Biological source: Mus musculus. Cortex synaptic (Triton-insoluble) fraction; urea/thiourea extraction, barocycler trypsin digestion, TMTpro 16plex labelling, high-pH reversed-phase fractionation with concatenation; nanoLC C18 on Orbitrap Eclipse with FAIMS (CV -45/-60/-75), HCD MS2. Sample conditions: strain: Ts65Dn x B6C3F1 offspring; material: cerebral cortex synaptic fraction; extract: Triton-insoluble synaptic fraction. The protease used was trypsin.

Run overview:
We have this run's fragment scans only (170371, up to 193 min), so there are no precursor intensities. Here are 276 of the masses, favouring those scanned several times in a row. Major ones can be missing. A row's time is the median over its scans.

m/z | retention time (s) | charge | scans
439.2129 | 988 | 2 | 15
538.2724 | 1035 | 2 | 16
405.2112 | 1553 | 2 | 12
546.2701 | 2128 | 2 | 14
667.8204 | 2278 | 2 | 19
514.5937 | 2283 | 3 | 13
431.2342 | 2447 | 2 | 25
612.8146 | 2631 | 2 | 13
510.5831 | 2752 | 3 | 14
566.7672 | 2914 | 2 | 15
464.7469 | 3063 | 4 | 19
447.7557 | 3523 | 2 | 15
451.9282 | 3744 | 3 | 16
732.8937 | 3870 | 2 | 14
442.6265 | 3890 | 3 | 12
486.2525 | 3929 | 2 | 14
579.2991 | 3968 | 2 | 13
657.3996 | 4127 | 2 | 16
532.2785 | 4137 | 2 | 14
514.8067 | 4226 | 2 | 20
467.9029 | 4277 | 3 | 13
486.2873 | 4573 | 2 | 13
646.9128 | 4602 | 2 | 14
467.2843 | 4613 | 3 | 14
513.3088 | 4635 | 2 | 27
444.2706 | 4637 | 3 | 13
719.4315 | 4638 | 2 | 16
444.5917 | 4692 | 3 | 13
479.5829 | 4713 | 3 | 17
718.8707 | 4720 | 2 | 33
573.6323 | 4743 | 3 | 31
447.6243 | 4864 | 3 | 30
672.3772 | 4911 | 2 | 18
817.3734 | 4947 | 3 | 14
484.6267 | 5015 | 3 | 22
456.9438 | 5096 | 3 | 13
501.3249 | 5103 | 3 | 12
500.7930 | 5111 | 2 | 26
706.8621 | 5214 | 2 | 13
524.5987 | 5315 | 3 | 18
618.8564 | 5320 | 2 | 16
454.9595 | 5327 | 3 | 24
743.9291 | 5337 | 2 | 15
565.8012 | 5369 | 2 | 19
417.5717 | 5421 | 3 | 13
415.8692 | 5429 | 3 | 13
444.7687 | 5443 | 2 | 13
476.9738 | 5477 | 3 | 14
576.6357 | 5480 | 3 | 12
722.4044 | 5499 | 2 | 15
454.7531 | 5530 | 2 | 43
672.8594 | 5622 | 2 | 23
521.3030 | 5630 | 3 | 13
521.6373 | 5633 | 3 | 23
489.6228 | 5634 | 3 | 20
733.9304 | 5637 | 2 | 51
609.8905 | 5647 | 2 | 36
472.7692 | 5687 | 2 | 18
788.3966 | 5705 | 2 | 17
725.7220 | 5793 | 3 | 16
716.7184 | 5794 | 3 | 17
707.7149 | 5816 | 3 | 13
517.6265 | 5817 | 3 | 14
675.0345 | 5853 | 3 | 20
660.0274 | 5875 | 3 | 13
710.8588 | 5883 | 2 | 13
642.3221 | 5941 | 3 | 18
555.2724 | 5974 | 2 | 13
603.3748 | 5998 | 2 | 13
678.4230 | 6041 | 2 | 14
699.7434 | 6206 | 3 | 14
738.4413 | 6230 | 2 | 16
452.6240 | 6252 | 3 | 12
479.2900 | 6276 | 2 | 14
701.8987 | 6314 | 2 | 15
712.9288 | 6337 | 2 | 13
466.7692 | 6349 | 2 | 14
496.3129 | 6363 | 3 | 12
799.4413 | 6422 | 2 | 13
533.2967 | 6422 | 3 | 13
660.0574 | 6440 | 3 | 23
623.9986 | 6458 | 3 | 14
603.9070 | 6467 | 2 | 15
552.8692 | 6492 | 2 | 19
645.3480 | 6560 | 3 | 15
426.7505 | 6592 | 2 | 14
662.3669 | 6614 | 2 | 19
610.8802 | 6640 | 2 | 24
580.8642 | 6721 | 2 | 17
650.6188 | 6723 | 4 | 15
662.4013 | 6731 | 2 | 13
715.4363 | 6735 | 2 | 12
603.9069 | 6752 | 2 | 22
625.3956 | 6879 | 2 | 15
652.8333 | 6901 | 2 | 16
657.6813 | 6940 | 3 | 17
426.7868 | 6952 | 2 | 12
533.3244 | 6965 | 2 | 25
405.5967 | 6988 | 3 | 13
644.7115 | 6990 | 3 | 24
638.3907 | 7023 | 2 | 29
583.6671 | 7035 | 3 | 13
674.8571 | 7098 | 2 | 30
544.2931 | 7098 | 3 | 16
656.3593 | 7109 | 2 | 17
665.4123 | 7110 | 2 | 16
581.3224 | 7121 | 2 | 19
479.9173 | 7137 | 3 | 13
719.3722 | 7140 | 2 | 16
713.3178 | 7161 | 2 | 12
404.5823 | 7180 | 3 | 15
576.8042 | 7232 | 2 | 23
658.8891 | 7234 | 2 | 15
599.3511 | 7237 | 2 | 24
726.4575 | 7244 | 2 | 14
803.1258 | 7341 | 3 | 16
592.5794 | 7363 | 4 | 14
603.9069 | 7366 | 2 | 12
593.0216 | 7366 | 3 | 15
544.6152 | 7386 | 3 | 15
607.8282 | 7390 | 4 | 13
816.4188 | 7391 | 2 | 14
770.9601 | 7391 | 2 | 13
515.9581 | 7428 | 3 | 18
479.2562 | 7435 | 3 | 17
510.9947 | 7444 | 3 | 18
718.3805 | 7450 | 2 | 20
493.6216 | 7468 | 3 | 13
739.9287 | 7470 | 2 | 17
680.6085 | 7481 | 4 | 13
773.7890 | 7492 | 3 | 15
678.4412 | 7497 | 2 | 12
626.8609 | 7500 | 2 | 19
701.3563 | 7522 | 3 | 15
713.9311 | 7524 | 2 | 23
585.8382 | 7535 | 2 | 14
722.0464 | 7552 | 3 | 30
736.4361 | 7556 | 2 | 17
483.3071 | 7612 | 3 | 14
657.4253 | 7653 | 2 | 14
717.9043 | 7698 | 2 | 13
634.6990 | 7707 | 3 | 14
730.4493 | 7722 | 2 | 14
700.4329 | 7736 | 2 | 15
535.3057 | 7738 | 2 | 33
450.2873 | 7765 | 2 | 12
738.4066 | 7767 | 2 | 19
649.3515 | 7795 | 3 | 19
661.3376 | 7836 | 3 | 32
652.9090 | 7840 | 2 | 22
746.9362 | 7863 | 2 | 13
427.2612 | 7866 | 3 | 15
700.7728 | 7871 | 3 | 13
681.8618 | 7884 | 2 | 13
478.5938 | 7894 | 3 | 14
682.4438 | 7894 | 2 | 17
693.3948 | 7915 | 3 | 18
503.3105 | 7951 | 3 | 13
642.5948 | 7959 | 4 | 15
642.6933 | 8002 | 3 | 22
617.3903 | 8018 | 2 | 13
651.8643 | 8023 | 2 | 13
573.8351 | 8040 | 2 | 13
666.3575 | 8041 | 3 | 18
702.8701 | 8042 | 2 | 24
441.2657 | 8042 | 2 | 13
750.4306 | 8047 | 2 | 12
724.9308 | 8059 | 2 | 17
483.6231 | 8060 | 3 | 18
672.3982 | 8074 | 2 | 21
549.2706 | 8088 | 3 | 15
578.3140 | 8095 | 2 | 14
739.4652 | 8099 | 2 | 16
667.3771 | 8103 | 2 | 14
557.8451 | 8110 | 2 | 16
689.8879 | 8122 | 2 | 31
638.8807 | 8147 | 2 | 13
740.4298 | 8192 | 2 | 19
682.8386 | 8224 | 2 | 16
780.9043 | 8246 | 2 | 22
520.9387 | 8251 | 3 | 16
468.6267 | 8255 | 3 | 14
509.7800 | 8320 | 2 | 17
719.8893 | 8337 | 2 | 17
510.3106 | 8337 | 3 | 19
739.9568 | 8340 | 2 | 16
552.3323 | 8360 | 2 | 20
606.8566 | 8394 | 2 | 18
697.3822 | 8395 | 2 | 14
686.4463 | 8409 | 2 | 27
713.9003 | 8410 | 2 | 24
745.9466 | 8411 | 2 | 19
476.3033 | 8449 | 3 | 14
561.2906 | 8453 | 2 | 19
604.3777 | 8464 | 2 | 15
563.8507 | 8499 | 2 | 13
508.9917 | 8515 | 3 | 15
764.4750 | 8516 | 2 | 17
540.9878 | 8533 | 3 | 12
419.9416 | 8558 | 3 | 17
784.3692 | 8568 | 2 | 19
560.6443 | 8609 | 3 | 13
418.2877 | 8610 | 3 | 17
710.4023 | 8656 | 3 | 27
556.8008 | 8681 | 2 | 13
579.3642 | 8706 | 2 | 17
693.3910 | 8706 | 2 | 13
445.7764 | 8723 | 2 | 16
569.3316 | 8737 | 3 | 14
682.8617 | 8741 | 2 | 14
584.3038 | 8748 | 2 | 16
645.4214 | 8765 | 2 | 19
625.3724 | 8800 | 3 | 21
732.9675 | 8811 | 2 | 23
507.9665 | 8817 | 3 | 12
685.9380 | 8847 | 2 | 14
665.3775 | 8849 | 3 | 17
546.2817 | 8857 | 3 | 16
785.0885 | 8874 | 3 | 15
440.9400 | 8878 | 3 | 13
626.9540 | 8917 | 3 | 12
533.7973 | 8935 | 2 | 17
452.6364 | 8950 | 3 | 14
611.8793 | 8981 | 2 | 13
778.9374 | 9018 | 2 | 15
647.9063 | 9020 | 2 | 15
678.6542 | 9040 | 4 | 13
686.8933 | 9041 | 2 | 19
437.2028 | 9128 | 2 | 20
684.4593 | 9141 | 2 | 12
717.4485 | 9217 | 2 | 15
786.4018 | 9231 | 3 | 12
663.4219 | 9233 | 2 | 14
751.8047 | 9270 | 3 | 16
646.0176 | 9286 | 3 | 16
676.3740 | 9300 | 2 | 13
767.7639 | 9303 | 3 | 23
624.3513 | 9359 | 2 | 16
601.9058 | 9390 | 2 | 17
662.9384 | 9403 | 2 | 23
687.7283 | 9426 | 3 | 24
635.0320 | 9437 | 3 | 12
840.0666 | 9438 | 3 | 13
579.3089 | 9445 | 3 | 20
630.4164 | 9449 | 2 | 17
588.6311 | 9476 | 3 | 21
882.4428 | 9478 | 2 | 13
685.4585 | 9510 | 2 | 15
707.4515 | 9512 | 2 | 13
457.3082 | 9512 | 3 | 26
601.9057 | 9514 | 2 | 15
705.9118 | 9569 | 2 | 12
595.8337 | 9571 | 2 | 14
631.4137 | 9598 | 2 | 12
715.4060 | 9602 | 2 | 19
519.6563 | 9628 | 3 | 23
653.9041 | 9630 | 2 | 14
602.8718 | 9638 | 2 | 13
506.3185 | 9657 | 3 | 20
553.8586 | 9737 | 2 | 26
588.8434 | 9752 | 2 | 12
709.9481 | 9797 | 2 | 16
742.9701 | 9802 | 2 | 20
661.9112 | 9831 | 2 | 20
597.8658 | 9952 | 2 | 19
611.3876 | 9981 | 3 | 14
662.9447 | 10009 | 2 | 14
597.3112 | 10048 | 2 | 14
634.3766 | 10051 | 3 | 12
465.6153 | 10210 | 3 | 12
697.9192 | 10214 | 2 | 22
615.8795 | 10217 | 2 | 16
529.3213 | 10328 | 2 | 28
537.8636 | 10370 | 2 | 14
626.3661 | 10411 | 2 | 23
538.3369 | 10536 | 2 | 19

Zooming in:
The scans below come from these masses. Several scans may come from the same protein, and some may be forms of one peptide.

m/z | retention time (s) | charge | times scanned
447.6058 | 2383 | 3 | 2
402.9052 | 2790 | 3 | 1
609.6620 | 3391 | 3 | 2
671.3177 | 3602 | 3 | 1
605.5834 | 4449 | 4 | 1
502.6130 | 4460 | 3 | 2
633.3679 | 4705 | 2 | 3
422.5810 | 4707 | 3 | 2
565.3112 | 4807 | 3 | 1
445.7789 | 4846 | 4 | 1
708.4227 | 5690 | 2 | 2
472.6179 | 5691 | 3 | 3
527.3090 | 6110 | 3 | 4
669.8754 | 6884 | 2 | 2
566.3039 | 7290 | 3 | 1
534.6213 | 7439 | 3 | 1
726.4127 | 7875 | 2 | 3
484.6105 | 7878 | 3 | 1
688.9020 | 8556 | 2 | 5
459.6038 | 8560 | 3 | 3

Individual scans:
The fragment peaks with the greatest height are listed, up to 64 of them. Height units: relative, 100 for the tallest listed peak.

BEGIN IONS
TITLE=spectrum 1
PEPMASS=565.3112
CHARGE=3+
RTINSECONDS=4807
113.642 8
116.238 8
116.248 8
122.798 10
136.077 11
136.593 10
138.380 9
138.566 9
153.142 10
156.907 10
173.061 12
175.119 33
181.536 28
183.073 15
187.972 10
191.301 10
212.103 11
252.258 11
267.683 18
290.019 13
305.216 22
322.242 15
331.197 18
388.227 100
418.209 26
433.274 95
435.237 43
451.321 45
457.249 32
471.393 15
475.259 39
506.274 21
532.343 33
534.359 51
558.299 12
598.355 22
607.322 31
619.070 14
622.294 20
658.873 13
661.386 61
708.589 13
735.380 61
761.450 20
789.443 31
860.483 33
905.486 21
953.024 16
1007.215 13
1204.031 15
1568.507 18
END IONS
Putative peptide: (+304.21)-QVEQAVQTAPYR
P(correct): 0.99
Annotation:
433.274	b_1
735.380	y_6
661.386	b_3
435.237	y_3
175.119	y_1
532.343	b_2
860.483	b_5
789.443	b_4
607.322	y_5
418.209	y_3-NH3
305.216	cleaved tag
905.486	y_8
506.274	y_4
761.450	a_4
136.077	Y immonium

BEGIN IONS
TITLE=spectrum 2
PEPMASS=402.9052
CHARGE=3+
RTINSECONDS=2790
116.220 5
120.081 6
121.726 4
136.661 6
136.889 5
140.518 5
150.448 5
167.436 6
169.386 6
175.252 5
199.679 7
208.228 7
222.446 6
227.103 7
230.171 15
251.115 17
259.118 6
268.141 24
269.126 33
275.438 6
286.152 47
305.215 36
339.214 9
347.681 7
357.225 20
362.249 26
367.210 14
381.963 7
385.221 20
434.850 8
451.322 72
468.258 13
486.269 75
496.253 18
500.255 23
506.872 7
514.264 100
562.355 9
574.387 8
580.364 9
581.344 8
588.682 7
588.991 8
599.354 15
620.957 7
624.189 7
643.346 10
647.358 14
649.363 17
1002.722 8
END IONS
Putative peptide: ERVELEK(+304.21)
P(correct): 0.99
Annotation:
514.264	b_4
486.269	a_4
451.322	y_1
286.152	b_2
305.215	cleaved tag
269.126	b_2-NH3
268.141	b_2-H2O
385.221	b_3
357.225	a_3
496.253	b_4-H2O
367.210	b_3-H2O
580.364	y_2
562.355	y_2-H2O

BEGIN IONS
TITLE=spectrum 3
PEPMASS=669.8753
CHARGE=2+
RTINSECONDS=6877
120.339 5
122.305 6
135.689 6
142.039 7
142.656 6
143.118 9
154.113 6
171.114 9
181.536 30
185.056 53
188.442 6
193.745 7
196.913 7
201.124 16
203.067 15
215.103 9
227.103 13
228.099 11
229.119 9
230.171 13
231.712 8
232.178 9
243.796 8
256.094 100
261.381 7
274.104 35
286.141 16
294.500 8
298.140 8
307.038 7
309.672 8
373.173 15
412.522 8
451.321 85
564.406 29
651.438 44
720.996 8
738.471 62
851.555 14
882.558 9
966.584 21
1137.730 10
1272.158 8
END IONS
Putative peptide: DSAVDLSSLK(+304.21)
P(correct): 0.99
Annotation:
256.094	b_3-H2O
451.321	y_1
738.471	y_4
185.056	b_2-H2O
651.438	y_3
274.104	b_3
564.406	y_2
966.584	y_6
286.141	int. AVD
201.124	int. LS
203.067	b_2
373.173	b_4
851.555	y_5
215.103	int. VD
229.119	int. DL
143.118	int. AV-CO
171.114	int. AV

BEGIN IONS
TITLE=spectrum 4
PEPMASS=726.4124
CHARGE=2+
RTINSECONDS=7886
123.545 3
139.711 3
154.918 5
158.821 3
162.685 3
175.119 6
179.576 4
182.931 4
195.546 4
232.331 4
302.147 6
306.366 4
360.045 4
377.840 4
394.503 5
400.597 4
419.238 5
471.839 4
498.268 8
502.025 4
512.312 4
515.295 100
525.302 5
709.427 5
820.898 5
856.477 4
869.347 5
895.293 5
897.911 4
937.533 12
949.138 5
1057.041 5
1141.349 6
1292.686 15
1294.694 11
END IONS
Putative peptide: (+304.21)-YGLALDPVSGR
P(correct): 0.90
Annotation:
515.295	y_5
937.533	b_6
498.268	y_5-NH3
175.119	y_1
302.147	y_3-NH3
709.427	b_4
525.302	b_2

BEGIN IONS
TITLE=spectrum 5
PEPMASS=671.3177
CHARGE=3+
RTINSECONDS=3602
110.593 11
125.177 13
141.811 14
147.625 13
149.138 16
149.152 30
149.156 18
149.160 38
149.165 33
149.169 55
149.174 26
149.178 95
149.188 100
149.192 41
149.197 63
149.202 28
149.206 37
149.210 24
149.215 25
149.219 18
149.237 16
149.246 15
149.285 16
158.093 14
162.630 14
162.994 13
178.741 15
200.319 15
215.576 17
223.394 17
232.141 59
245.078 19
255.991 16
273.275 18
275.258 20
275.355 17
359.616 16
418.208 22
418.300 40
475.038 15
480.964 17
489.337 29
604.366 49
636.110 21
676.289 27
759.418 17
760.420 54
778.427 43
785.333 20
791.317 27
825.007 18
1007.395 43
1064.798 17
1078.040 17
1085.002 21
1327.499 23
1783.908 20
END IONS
Putative peptide: (+304.21)-IADSSVQTDDEEGEGR
P(correct): 0.99
Annotation:
232.141	y_2
760.420	b_5-H2O
604.366	b_3
778.427	b_5
1007.395	y_9
418.300	b_1
489.337	b_2
676.289	y_6
791.317	y_7
418.208	y_4
158.093	y_1-NH3

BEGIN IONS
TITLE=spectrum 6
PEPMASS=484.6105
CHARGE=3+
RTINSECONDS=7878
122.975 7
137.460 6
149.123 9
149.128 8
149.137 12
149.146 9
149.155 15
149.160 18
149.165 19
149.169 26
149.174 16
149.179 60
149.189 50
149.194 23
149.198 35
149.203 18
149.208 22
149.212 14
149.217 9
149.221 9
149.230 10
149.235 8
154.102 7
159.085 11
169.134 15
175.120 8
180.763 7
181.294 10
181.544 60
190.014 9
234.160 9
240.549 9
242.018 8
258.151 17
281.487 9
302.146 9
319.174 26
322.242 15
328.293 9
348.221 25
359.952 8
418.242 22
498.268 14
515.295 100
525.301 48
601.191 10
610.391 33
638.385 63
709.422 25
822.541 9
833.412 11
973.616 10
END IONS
Same neutral mass as scan 4, at another charge and at about the same time. Shared peaks include scan 4's b_2, b_4, y_1 and y_5.
Putative peptide: (+304.21)-YGLALDPVSGR
P(correct): 0.99
Annotation:
515.295	y_5
638.385	b_3
525.301	b_2
610.391	a_3
319.174	y_3
709.422	b_4
418.242	y_4
258.151	y_5++
498.268	y_5-NH3
302.146	y_3-NH3
175.120	y_1

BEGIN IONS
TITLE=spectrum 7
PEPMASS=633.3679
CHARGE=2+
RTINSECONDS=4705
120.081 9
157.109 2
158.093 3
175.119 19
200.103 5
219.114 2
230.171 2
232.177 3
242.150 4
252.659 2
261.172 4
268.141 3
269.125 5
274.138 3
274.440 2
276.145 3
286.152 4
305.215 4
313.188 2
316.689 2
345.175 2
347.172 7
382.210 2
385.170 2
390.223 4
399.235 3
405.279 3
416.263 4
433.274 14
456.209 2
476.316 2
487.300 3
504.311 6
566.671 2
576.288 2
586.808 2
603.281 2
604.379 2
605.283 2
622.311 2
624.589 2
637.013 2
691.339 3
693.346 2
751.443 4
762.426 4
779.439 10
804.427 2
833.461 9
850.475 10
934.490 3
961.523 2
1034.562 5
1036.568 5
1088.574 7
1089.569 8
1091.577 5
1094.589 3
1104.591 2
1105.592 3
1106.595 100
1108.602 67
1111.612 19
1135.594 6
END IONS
Putative peptide: (+304.21)-QAQFALQR
P(correct): 0.98
Annotation:
175.119	y_1
433.274	b_1
850.475	b_5
779.439	b_4
833.461	y_7
120.081	F immonium
347.172	int. AQF
504.311	b_2
286.152	y_2-NH3
305.215	cleaved tag
762.426	y_6
751.443	a_4
416.263	y_3
487.300	y_4
158.093	y_1-NH3
399.235	y_3-NH3
405.279	a_1
313.188	int. ALQ
157.109	y_1-H2O
476.316	a_2
604.379	a_3

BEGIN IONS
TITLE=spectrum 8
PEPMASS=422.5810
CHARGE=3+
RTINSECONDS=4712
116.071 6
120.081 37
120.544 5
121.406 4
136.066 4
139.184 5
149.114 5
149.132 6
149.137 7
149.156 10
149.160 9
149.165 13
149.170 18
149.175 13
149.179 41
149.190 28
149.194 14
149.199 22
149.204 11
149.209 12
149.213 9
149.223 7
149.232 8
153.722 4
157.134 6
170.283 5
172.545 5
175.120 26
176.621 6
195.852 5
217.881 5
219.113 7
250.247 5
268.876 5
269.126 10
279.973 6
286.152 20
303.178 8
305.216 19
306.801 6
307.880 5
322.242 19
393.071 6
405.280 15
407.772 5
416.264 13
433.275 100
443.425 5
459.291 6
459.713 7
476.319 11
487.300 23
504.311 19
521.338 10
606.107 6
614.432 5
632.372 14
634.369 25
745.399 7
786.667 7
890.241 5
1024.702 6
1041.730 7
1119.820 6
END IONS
Same neutral mass as scan 7, at another charge and at about the same time. Shared peaks include scan 7's b_1, b_2, y_1, y_3 and y_4.
Putative peptide: (+304.21)-QAQFALQR
P(correct): 0.99
Annotation:
433.275	b_1
120.081	F immonium
175.120	y_1
634.369	y_5
487.300	y_4
286.152	y_2-NH3
504.311	b_2
305.216	cleaved tag
405.280	a_1
632.372	b_3
416.264	y_3
476.319	a_2
303.178	y_2
219.113	int. FA
745.399	y_6-NH3

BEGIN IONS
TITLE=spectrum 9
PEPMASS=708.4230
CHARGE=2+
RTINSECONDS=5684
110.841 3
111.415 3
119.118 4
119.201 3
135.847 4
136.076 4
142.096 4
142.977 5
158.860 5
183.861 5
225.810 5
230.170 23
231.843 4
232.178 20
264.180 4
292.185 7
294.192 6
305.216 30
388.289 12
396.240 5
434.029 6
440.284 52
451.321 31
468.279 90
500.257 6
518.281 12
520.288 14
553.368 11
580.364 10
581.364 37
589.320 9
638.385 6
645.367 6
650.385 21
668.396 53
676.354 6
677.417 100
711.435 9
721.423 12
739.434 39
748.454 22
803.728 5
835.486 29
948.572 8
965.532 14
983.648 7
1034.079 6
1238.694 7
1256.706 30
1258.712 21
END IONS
Putative peptide: (+304.21)-YISAPEK(+304.21)
P(correct): 0.99
Annotation:
677.417	y_3
468.279	b_1
668.396	b_3
440.284	a_1
739.434	b_4
581.364	b_2
451.321	y_1
305.216	cleaved tag
835.486	y_5
748.454	y_4
650.385	b_3-H2O
965.532	b_6
721.423	b_4-H2O
553.368	a_2
580.364	y_2
711.435	a_4
948.572	y_6
136.076	Y immonium

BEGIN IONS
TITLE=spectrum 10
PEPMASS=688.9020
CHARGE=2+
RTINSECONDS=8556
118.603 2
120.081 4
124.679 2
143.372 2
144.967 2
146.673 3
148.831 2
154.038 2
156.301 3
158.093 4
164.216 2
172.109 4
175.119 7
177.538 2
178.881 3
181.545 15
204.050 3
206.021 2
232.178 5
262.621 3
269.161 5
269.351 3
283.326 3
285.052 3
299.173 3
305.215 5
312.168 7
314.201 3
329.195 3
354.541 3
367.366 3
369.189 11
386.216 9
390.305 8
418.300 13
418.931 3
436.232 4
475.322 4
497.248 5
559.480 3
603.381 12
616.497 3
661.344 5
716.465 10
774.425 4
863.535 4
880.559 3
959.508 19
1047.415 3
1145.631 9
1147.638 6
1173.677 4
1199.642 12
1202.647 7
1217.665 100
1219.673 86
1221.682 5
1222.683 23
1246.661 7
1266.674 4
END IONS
Putative peptide: (+304.21)-LGQLFQGPGR
P(correct): 0.99
Annotation:
959.508	y_9
418.300	b_1
603.381	b_3
369.189	y_4-NH3
716.465	b_4
386.216	y_4
390.305	a_1
312.168	y_3-NH3
175.119	y_1
497.248	y_5-NH3
661.344	y_6
305.215	cleaved tag
774.425	y_7
475.322	b_2
863.535	b_5
158.093	y_1-NH3
120.081	F immonium
299.173	int. GQL
329.195	y_3

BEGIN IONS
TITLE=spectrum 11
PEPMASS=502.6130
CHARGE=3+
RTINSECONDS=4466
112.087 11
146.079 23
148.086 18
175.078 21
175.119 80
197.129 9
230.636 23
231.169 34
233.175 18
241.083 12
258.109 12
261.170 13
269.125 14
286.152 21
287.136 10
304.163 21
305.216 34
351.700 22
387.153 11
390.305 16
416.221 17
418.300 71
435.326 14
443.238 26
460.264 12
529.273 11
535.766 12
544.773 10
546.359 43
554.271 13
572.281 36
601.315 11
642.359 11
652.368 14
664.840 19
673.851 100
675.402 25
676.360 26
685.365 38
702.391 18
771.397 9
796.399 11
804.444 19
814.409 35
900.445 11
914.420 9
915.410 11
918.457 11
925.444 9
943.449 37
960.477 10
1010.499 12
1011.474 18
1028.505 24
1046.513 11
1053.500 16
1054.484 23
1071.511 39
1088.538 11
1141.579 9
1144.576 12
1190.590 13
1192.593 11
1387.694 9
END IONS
Putative peptide: (+304.21)-LQEELERER
P(correct): 0.99
Annotation:
175.119	y_1
418.300	b_1
546.359	b_2
1071.511	y_8-NH3
685.365	y_5-NH3
943.449	y_7-NH3
572.281	y_4-NH3
814.409	y_6-NH3
305.216	cleaved tag
443.238	y_3-NH3
675.402	b_3
230.636	y_3++
351.700	y_5++
304.163	y_2
286.152	y_2-H2O
804.444	b_4
702.391	y_5
416.221	y_6++
390.305	a_1
258.109	int. QE
535.766	y_8-H2O++
460.264	y_3
387.153	int. QEE
112.087	R-NH3 immonium
1088.538	y_8
960.477	y_7
287.136	y_2-NH3
544.773	y_8++

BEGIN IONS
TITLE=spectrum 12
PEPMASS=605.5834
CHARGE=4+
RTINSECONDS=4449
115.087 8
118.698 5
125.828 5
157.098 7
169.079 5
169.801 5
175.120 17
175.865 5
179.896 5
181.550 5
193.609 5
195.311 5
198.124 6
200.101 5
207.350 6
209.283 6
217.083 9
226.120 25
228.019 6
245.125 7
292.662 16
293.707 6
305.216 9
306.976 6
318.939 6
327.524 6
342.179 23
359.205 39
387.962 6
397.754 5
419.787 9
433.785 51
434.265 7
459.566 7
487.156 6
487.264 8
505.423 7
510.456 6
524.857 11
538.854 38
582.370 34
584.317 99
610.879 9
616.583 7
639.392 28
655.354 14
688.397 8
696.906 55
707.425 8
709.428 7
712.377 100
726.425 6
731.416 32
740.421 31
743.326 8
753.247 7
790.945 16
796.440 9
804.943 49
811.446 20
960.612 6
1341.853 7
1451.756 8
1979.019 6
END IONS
Putative peptide: (+304.21)-EK(+304.21)PLSGGDSEVGAPQPSR
P(correct): 0.99
Annotation:
712.377	y_7
584.317	y_5
696.906	b_8++
433.785	b_2++
804.943	b_10++
359.205	y_3
538.854	b_4++
582.370	b_5++
731.416	b_9-H2O++
740.421	b_9++
639.392	b_7++
226.120	int. PQ
342.179	y_3-NH3
811.446	y_8
175.120	y_1
292.662	y_5++
655.354	y_6
305.216	cleaved tag
610.879	b_6++
217.083	int. SE
487.264	y_4
688.397	b_8-NH3++
245.125	y_2-NH3
157.098	int. VG
198.124	int. PQ-CO

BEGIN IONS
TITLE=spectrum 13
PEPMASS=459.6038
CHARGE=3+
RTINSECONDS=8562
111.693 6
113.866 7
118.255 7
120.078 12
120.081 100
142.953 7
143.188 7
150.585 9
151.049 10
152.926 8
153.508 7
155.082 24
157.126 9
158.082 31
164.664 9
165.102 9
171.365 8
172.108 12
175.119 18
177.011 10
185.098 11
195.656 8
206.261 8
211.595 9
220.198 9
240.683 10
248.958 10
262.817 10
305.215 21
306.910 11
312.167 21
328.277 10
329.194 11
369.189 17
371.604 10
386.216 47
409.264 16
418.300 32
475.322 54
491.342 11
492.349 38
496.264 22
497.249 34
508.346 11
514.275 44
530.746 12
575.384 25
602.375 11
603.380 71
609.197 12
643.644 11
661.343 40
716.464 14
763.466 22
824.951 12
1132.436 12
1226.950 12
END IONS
Same neutral mass as scan 10, in a different charge state and at about the same time. The peaks in common include scan 10's b_1, b_2, b_3, b_4, y_1, y_3, y_4 and y_6.
Putative peptide: (+304.21)-LGQLFQGPGR
P(correct): 0.99
Annotation:
120.081	F immonium
603.380	b_3
475.322	b_2
386.216	y_4
514.275	y_5
661.343	y_6
497.249	y_5-NH3
418.300	b_1
575.384	a_3
155.082	int. GP
305.215	cleaved tag
312.167	y_3-NH3
175.119	y_1
369.189	y_4-NH3
716.464	b_4
329.194	y_3
185.098	y_4-NH3++
165.102	y_3++

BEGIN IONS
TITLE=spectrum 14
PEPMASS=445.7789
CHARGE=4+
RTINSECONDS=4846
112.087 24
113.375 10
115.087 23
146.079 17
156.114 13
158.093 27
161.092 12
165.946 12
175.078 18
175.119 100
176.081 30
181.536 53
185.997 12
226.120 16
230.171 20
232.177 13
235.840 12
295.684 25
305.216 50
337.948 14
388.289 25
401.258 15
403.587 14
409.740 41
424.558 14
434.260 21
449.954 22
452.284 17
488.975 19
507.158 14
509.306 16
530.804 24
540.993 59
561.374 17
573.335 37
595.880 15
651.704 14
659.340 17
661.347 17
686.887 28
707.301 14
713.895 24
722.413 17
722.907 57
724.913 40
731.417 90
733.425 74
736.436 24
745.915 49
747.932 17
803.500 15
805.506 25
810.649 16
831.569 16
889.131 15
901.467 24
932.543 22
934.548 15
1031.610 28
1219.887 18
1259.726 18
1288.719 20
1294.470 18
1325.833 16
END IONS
Putative peptide: (+304.21)-ERVELEK(+304.21)LR
P(correct): 0.95
Annotation:
175.119	y_1
305.216	cleaved tag
409.740	b_4++
573.335	b_2-NH3
158.093	y_1-NH3
295.684	b_2++
530.804	b_6++
112.087	R-NH3 immonium
434.260	b_1
595.880	y_7++
803.500	b_8++

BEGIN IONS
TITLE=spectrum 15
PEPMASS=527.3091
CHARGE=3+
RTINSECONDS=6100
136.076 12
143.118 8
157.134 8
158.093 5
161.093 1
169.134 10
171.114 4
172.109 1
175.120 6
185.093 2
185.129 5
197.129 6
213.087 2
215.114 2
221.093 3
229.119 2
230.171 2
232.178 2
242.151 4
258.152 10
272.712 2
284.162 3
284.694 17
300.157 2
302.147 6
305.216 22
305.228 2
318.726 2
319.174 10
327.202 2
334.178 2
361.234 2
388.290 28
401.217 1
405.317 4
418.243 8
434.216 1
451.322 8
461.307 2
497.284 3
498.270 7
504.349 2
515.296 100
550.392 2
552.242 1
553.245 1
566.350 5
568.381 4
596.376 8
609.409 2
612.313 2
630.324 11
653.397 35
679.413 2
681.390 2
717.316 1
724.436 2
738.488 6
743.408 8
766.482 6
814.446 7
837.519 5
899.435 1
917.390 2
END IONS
Compared with scan 4, the neutral mass is about 128.10 Da heavier. The peaks in common include scan 4's y_1 and y_5. Moved by the same mass: that scan's b_2 to 653.397 (b_3 here), b_4 to 837.519 (b_5 here).
Putative peptide: K(+304.21)YGLALDPVSGR
P(correct): 0.65
Runners-up: (+304.21)-KYGLALDPVSGR (prob. 0.35)
Positional isomers that this scan does not fully resolve.
Annotation for the first candidate:
515.296	y_5
653.397	b_3
305.216	cleaved tag
136.076	Y immonium
630.324	y_6
319.174	y_3
258.152	y_5++
169.134	int. PV-CO
418.243	y_4
743.408	y_7
596.376	b_2
157.134	int. LA-CO
143.118	int. GL-CO
814.446	y_8
498.270	y_5-NH3
175.120	y_1
302.147	y_3-NH3
197.129	int. PV
738.488	a_4
766.482	b_4
185.129	int. LA
158.093	y_1-NH3
837.519	b_5
568.381	a_2
171.114	int. GL
405.317	a_1
242.151	int. GLA
221.093	int. YG
497.284	y_5-H2O
284.162	int. PVS
334.178	int. YGL
213.087	int. DP
300.157	int. ALD
327.202	b_3++
229.119	int. LD
185.093	int. DP-CO
215.114	y_2-NH3
612.313	y_6-H2O
401.217	y_4-NH3

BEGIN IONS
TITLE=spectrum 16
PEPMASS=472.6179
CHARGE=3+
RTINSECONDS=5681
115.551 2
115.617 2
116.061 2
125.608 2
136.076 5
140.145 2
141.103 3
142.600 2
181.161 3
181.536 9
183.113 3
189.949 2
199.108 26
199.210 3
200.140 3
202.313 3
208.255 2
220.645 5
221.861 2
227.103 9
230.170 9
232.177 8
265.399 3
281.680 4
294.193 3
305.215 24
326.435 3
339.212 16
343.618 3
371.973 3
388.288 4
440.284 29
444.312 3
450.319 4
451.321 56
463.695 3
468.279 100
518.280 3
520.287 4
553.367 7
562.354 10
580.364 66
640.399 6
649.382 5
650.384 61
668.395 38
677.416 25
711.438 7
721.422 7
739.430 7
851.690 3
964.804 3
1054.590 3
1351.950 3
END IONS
The same neutral mass as scan 9, at another charge and at about the same time. Shared peaks include that scan's b_1, b_3, b_4, y_1, y_2 and y_3.
Putative peptide: (+304.21)-YISAPEK(+304.21)
P(correct): 0.95
Annotation:
468.279	b_1
580.364	y_2
650.384	b_3-H2O
451.321	y_1
668.395	b_3
440.284	a_1
199.108	int. PE-CO
677.416	y_3
305.215	cleaved tag
339.212	y_3++
562.354	y_2-H2O
227.103	int. PE
711.438	a_4
721.422	b_4-H2O
739.430	b_4
553.367	a_2
640.399	a_3
136.076	Y immonium
281.680	y_2-H2O++

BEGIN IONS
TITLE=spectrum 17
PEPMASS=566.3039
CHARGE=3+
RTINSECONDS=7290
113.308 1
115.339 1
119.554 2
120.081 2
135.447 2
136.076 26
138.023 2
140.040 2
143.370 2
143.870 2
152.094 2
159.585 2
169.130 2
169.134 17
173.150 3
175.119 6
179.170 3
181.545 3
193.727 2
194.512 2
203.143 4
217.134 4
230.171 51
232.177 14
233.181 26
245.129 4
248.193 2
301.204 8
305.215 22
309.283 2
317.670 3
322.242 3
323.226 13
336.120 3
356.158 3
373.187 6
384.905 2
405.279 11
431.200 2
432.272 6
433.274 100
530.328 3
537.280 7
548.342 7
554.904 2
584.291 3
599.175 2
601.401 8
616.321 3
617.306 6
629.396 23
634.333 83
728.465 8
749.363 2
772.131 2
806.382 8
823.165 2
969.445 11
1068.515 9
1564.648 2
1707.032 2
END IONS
Putative peptide: (+304.21)-QPVVYGDPFQSR
P(correct): 0.99
Annotation:
433.274	b_1
634.333	y_5
136.076	Y immonium
629.396	b_3
305.215	cleaved tag
969.445	y_8
405.279	a_1
1068.515	y_9
806.382	y_7
601.401	a_3
728.465	b_4
537.280	y_4
373.187	y_3-NH3
617.306	y_5-NH3
175.119	y_1
245.129	int. PF
217.134	int. PF-CO
616.321	y_5-H2O
336.120	int. YGD
530.328	b_2
317.670	y_5++
584.291	y_10++
749.363	y_6
120.081	F immonium

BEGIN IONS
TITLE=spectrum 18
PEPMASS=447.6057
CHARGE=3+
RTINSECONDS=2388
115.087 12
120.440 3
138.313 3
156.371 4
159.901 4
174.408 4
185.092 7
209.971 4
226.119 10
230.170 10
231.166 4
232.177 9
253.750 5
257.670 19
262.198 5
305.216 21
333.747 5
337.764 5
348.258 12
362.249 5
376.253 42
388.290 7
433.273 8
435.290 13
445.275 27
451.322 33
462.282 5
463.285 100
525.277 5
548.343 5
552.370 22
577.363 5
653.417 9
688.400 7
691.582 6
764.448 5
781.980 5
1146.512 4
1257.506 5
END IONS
Putative peptide: (+304.21)-ASPQTTK(+304.21)
P(correct): 0.98
Annotation:
463.285	b_2
376.253	b_1
451.322	y_1
445.275	b_2-H2O
552.370	y_2
305.216	cleaved tag
435.290	a_2
348.258	a_1
226.119	int. PQ
653.417	y_3
185.092	int. SP
688.400	b_4
764.448	y_4-NH3

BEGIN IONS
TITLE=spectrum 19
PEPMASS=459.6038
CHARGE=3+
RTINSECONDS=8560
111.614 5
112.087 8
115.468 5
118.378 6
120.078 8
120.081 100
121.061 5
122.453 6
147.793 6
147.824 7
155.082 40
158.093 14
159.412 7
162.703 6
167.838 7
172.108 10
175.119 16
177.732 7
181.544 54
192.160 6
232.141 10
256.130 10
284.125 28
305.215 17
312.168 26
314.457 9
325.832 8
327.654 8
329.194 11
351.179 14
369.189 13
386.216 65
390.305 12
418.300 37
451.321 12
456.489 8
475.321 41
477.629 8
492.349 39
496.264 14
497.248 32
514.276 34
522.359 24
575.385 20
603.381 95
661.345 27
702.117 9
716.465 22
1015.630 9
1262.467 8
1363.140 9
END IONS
The same precursor as scan 13 and at about the same time. The peaks in common include that scan's b_2, b_3, b_4, y_1, y_3, y_4, y_5 and y_6.
Putative peptide: (+304.21)-LGQLFQGPGR
P(correct): 0.99
Annotation:
120.081	F immonium
603.381	b_3
386.216	y_4
475.321	b_2
155.082	int. GP
418.300	b_1
514.276	y_5
497.248	y_5-NH3
661.345	y_6
312.168	y_3-NH3
716.465	b_4
575.385	a_3
305.215	cleaved tag
175.119	y_1
158.093	y_1-NH3
369.189	y_4-NH3
390.305	a_1
329.194	y_3
232.141	y_2
112.087	R-NH3 immonium

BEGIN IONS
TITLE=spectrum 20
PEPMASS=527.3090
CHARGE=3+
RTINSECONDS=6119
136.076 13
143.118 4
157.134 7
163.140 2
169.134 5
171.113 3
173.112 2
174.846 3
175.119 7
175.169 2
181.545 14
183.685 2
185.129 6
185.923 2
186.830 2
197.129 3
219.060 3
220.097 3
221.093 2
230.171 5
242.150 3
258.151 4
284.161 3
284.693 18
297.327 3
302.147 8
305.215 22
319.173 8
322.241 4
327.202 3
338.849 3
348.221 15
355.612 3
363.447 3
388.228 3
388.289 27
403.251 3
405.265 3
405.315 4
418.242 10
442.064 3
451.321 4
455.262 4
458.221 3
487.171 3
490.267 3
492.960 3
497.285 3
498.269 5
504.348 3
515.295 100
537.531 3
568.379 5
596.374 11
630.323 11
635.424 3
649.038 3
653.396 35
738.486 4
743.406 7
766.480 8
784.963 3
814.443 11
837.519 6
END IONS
Relative to scan 4, the neutral mass is about 128.09 Da heavier. Shared peaks include that scan's y_1 and y_5. Shifted by that mass: that scan's b_2 to 653.396 (b_3 here), b_4 to 837.519 (b_5 here).
Putative peptide: K(+304.21)YGLALDPVSGR
P(correct): 0.95
Annotation:
515.295	y_5
653.396	b_3
305.215	cleaved tag
136.076	Y immonium
630.323	y_6
814.443	y_8
596.374	b_2
418.242	y_4
766.480	b_4
319.173	y_3
302.147	y_3-NH3
157.134	int. LA-CO
743.406	y_7
175.119	y_1
837.519	b_5
185.129	int. LA
169.134	int. PV-CO
498.269	y_5-NH3
568.379	a_2
143.118	int. GL-CO
738.486	a_4
258.151	y_5++
405.315	a_1
455.262	y_9-H2O++
497.285	y_5-H2O
197.129	int. PV
171.113	int. GL
242.150	int. GLA
284.161	int. PVS
327.202	b_3++
221.093	int. YG

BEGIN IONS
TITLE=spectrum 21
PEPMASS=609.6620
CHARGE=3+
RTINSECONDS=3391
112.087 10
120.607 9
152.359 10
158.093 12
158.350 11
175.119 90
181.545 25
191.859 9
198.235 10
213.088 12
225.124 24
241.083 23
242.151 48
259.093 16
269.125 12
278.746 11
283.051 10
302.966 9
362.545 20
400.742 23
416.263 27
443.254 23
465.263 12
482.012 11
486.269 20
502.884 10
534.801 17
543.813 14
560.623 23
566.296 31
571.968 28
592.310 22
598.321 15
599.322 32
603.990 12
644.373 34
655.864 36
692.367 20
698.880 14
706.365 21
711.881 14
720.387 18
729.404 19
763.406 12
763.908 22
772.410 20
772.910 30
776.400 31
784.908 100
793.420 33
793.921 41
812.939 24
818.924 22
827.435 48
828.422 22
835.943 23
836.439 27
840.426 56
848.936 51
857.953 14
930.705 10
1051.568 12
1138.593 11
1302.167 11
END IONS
Putative peptide: LQEELERERVELQR
P(correct): 0.85
Runners-up: another sequence or form (prob. 0.15)
Annotation:
784.908	y_12-NH3++
175.119	y_1
848.936	y_13-NH3++
242.151	b_2
793.921	y_12++ M+1
655.864	y_10-NH3++
644.373	y_5
793.420	y_12++
599.322	y_9-NH3++
571.968	y_13+++
416.263	y_3
225.124	b_2-NH3
241.083	int. EE-H2O
400.742	y_6++
592.310	b_9++
706.365	b_11++
486.269	y_11+++
720.387	y_11-NH3++
534.801	y_8-NH3++
259.093	int. EE
465.263	y_7++
603.990	p-NH3+++
158.093	y_1-NH3
112.087	R-NH3 immonium

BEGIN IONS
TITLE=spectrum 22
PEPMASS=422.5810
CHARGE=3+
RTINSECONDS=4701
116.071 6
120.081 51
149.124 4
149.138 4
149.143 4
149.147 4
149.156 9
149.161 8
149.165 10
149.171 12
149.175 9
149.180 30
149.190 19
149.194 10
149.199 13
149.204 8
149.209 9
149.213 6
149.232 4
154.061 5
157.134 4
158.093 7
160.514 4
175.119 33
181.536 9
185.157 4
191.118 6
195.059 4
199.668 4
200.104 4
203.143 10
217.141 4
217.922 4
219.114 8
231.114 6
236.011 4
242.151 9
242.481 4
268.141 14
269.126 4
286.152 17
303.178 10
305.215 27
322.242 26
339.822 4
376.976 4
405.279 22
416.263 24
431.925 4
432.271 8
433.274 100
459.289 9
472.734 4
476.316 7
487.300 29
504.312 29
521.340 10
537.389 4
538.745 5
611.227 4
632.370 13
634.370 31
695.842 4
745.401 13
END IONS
The same precursor as scan 8 and at about the same time. Shared peaks include that scan's b_1, b_2, b_3, y_1, y_2, y_3, y_4 and y_5.
Putative peptide: (+304.21)-QAQFALQR
P(correct): 0.99
Annotation:
433.274	b_1
120.081	F immonium
175.119	y_1
634.370	y_5
487.300	y_4
504.312	b_2
305.215	cleaved tag
416.263	y_3
405.279	a_1
286.152	y_2-NH3
745.401	y_6-NH3
632.370	b_3
303.178	y_2
242.151	int. LQ
219.114	int. FA
476.316	a_2
158.093	y_1-NH3
191.118	int. FA-CO
200.104	int. AQ

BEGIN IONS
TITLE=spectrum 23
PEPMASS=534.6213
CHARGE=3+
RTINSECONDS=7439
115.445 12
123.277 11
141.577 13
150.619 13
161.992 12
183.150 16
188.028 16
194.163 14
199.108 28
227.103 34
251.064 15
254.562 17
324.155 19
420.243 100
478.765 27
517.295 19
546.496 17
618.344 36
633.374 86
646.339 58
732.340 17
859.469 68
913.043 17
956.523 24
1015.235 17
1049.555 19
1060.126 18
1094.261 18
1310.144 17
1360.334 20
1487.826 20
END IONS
Putative peptide: (+304.21)-DPEPPEPLTFR
P(correct): 0.99
Annotation:
420.243	b_1
633.374	y_5
859.469	y_7
646.339	b_3
618.344	a_3
227.103	int. PE
199.108	int. PE-CO
478.765	y_8++
956.523	y_8
517.295	b_2
324.155	int. PEP

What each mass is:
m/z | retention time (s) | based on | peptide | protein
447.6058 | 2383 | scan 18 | (+304.21)-ASPQTTK(+304.21) | Bsn
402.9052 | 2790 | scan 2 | ERVELEK(+304.21) | Bsn
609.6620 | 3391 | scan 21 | LQEELERERVELQR | Bsn
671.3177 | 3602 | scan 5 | (+304.21)-IADSSVQTDDEEGEGR | Bsn
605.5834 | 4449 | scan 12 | (+304.21)-EK(+304.21)PLSGGDSEVGAPQPSR | Bsn
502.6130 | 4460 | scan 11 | (+304.21)-LQEELERER | Bsn
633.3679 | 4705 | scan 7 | (+304.21)-QAQFALQR | Bsn
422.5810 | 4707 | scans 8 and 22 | (+304.21)-QAQFALQR | Bsn
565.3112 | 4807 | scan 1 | (+304.21)-QVEQAVQTAPYR | Bsn
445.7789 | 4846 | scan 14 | (+304.21)-ERVELEK(+304.21)LR | Bsn
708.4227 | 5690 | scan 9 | (+304.21)-YISAPEK(+304.21) | Bsn
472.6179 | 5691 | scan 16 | (+304.21)-YISAPEK(+304.21) | Bsn
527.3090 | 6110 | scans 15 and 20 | K(+304.21)YGLALDPVSGR | Bsn
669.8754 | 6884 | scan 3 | DSAVDLSSLK(+304.21) | Bsn
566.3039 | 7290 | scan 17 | (+304.21)-QPVVYGDPFQSR | Bsn
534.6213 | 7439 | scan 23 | (+304.21)-DPEPPEPLTFR | Bsn
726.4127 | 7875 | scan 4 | (+304.21)-YGLALDPVSGR | Bsn
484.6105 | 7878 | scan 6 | (+304.21)-YGLALDPVSGR | Bsn
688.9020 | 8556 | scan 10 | (+304.21)-LGQLFQGPGR | Bsn
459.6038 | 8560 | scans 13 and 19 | (+304.21)-LGQLFQGPGR | Bsn

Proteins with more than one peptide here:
- Scans 1, 2, 3, 4, 5, 6, 7, 8, 9, 10, 11, 12, 13, 14, 15, 16, 17, 18, 19, 20, 21, 22 and 23: 16 peptides of Protein bassoon (Bsn, O88737). These scans cover residues 592-598, 1456-1473, 1698-1709, 1752-1763, 1781-1792, 1951-1961, 2006-2025, 2386-2394, 2398-2411, 2443-2450, 2588-2603 and 2712-2718 of its 3942 residues.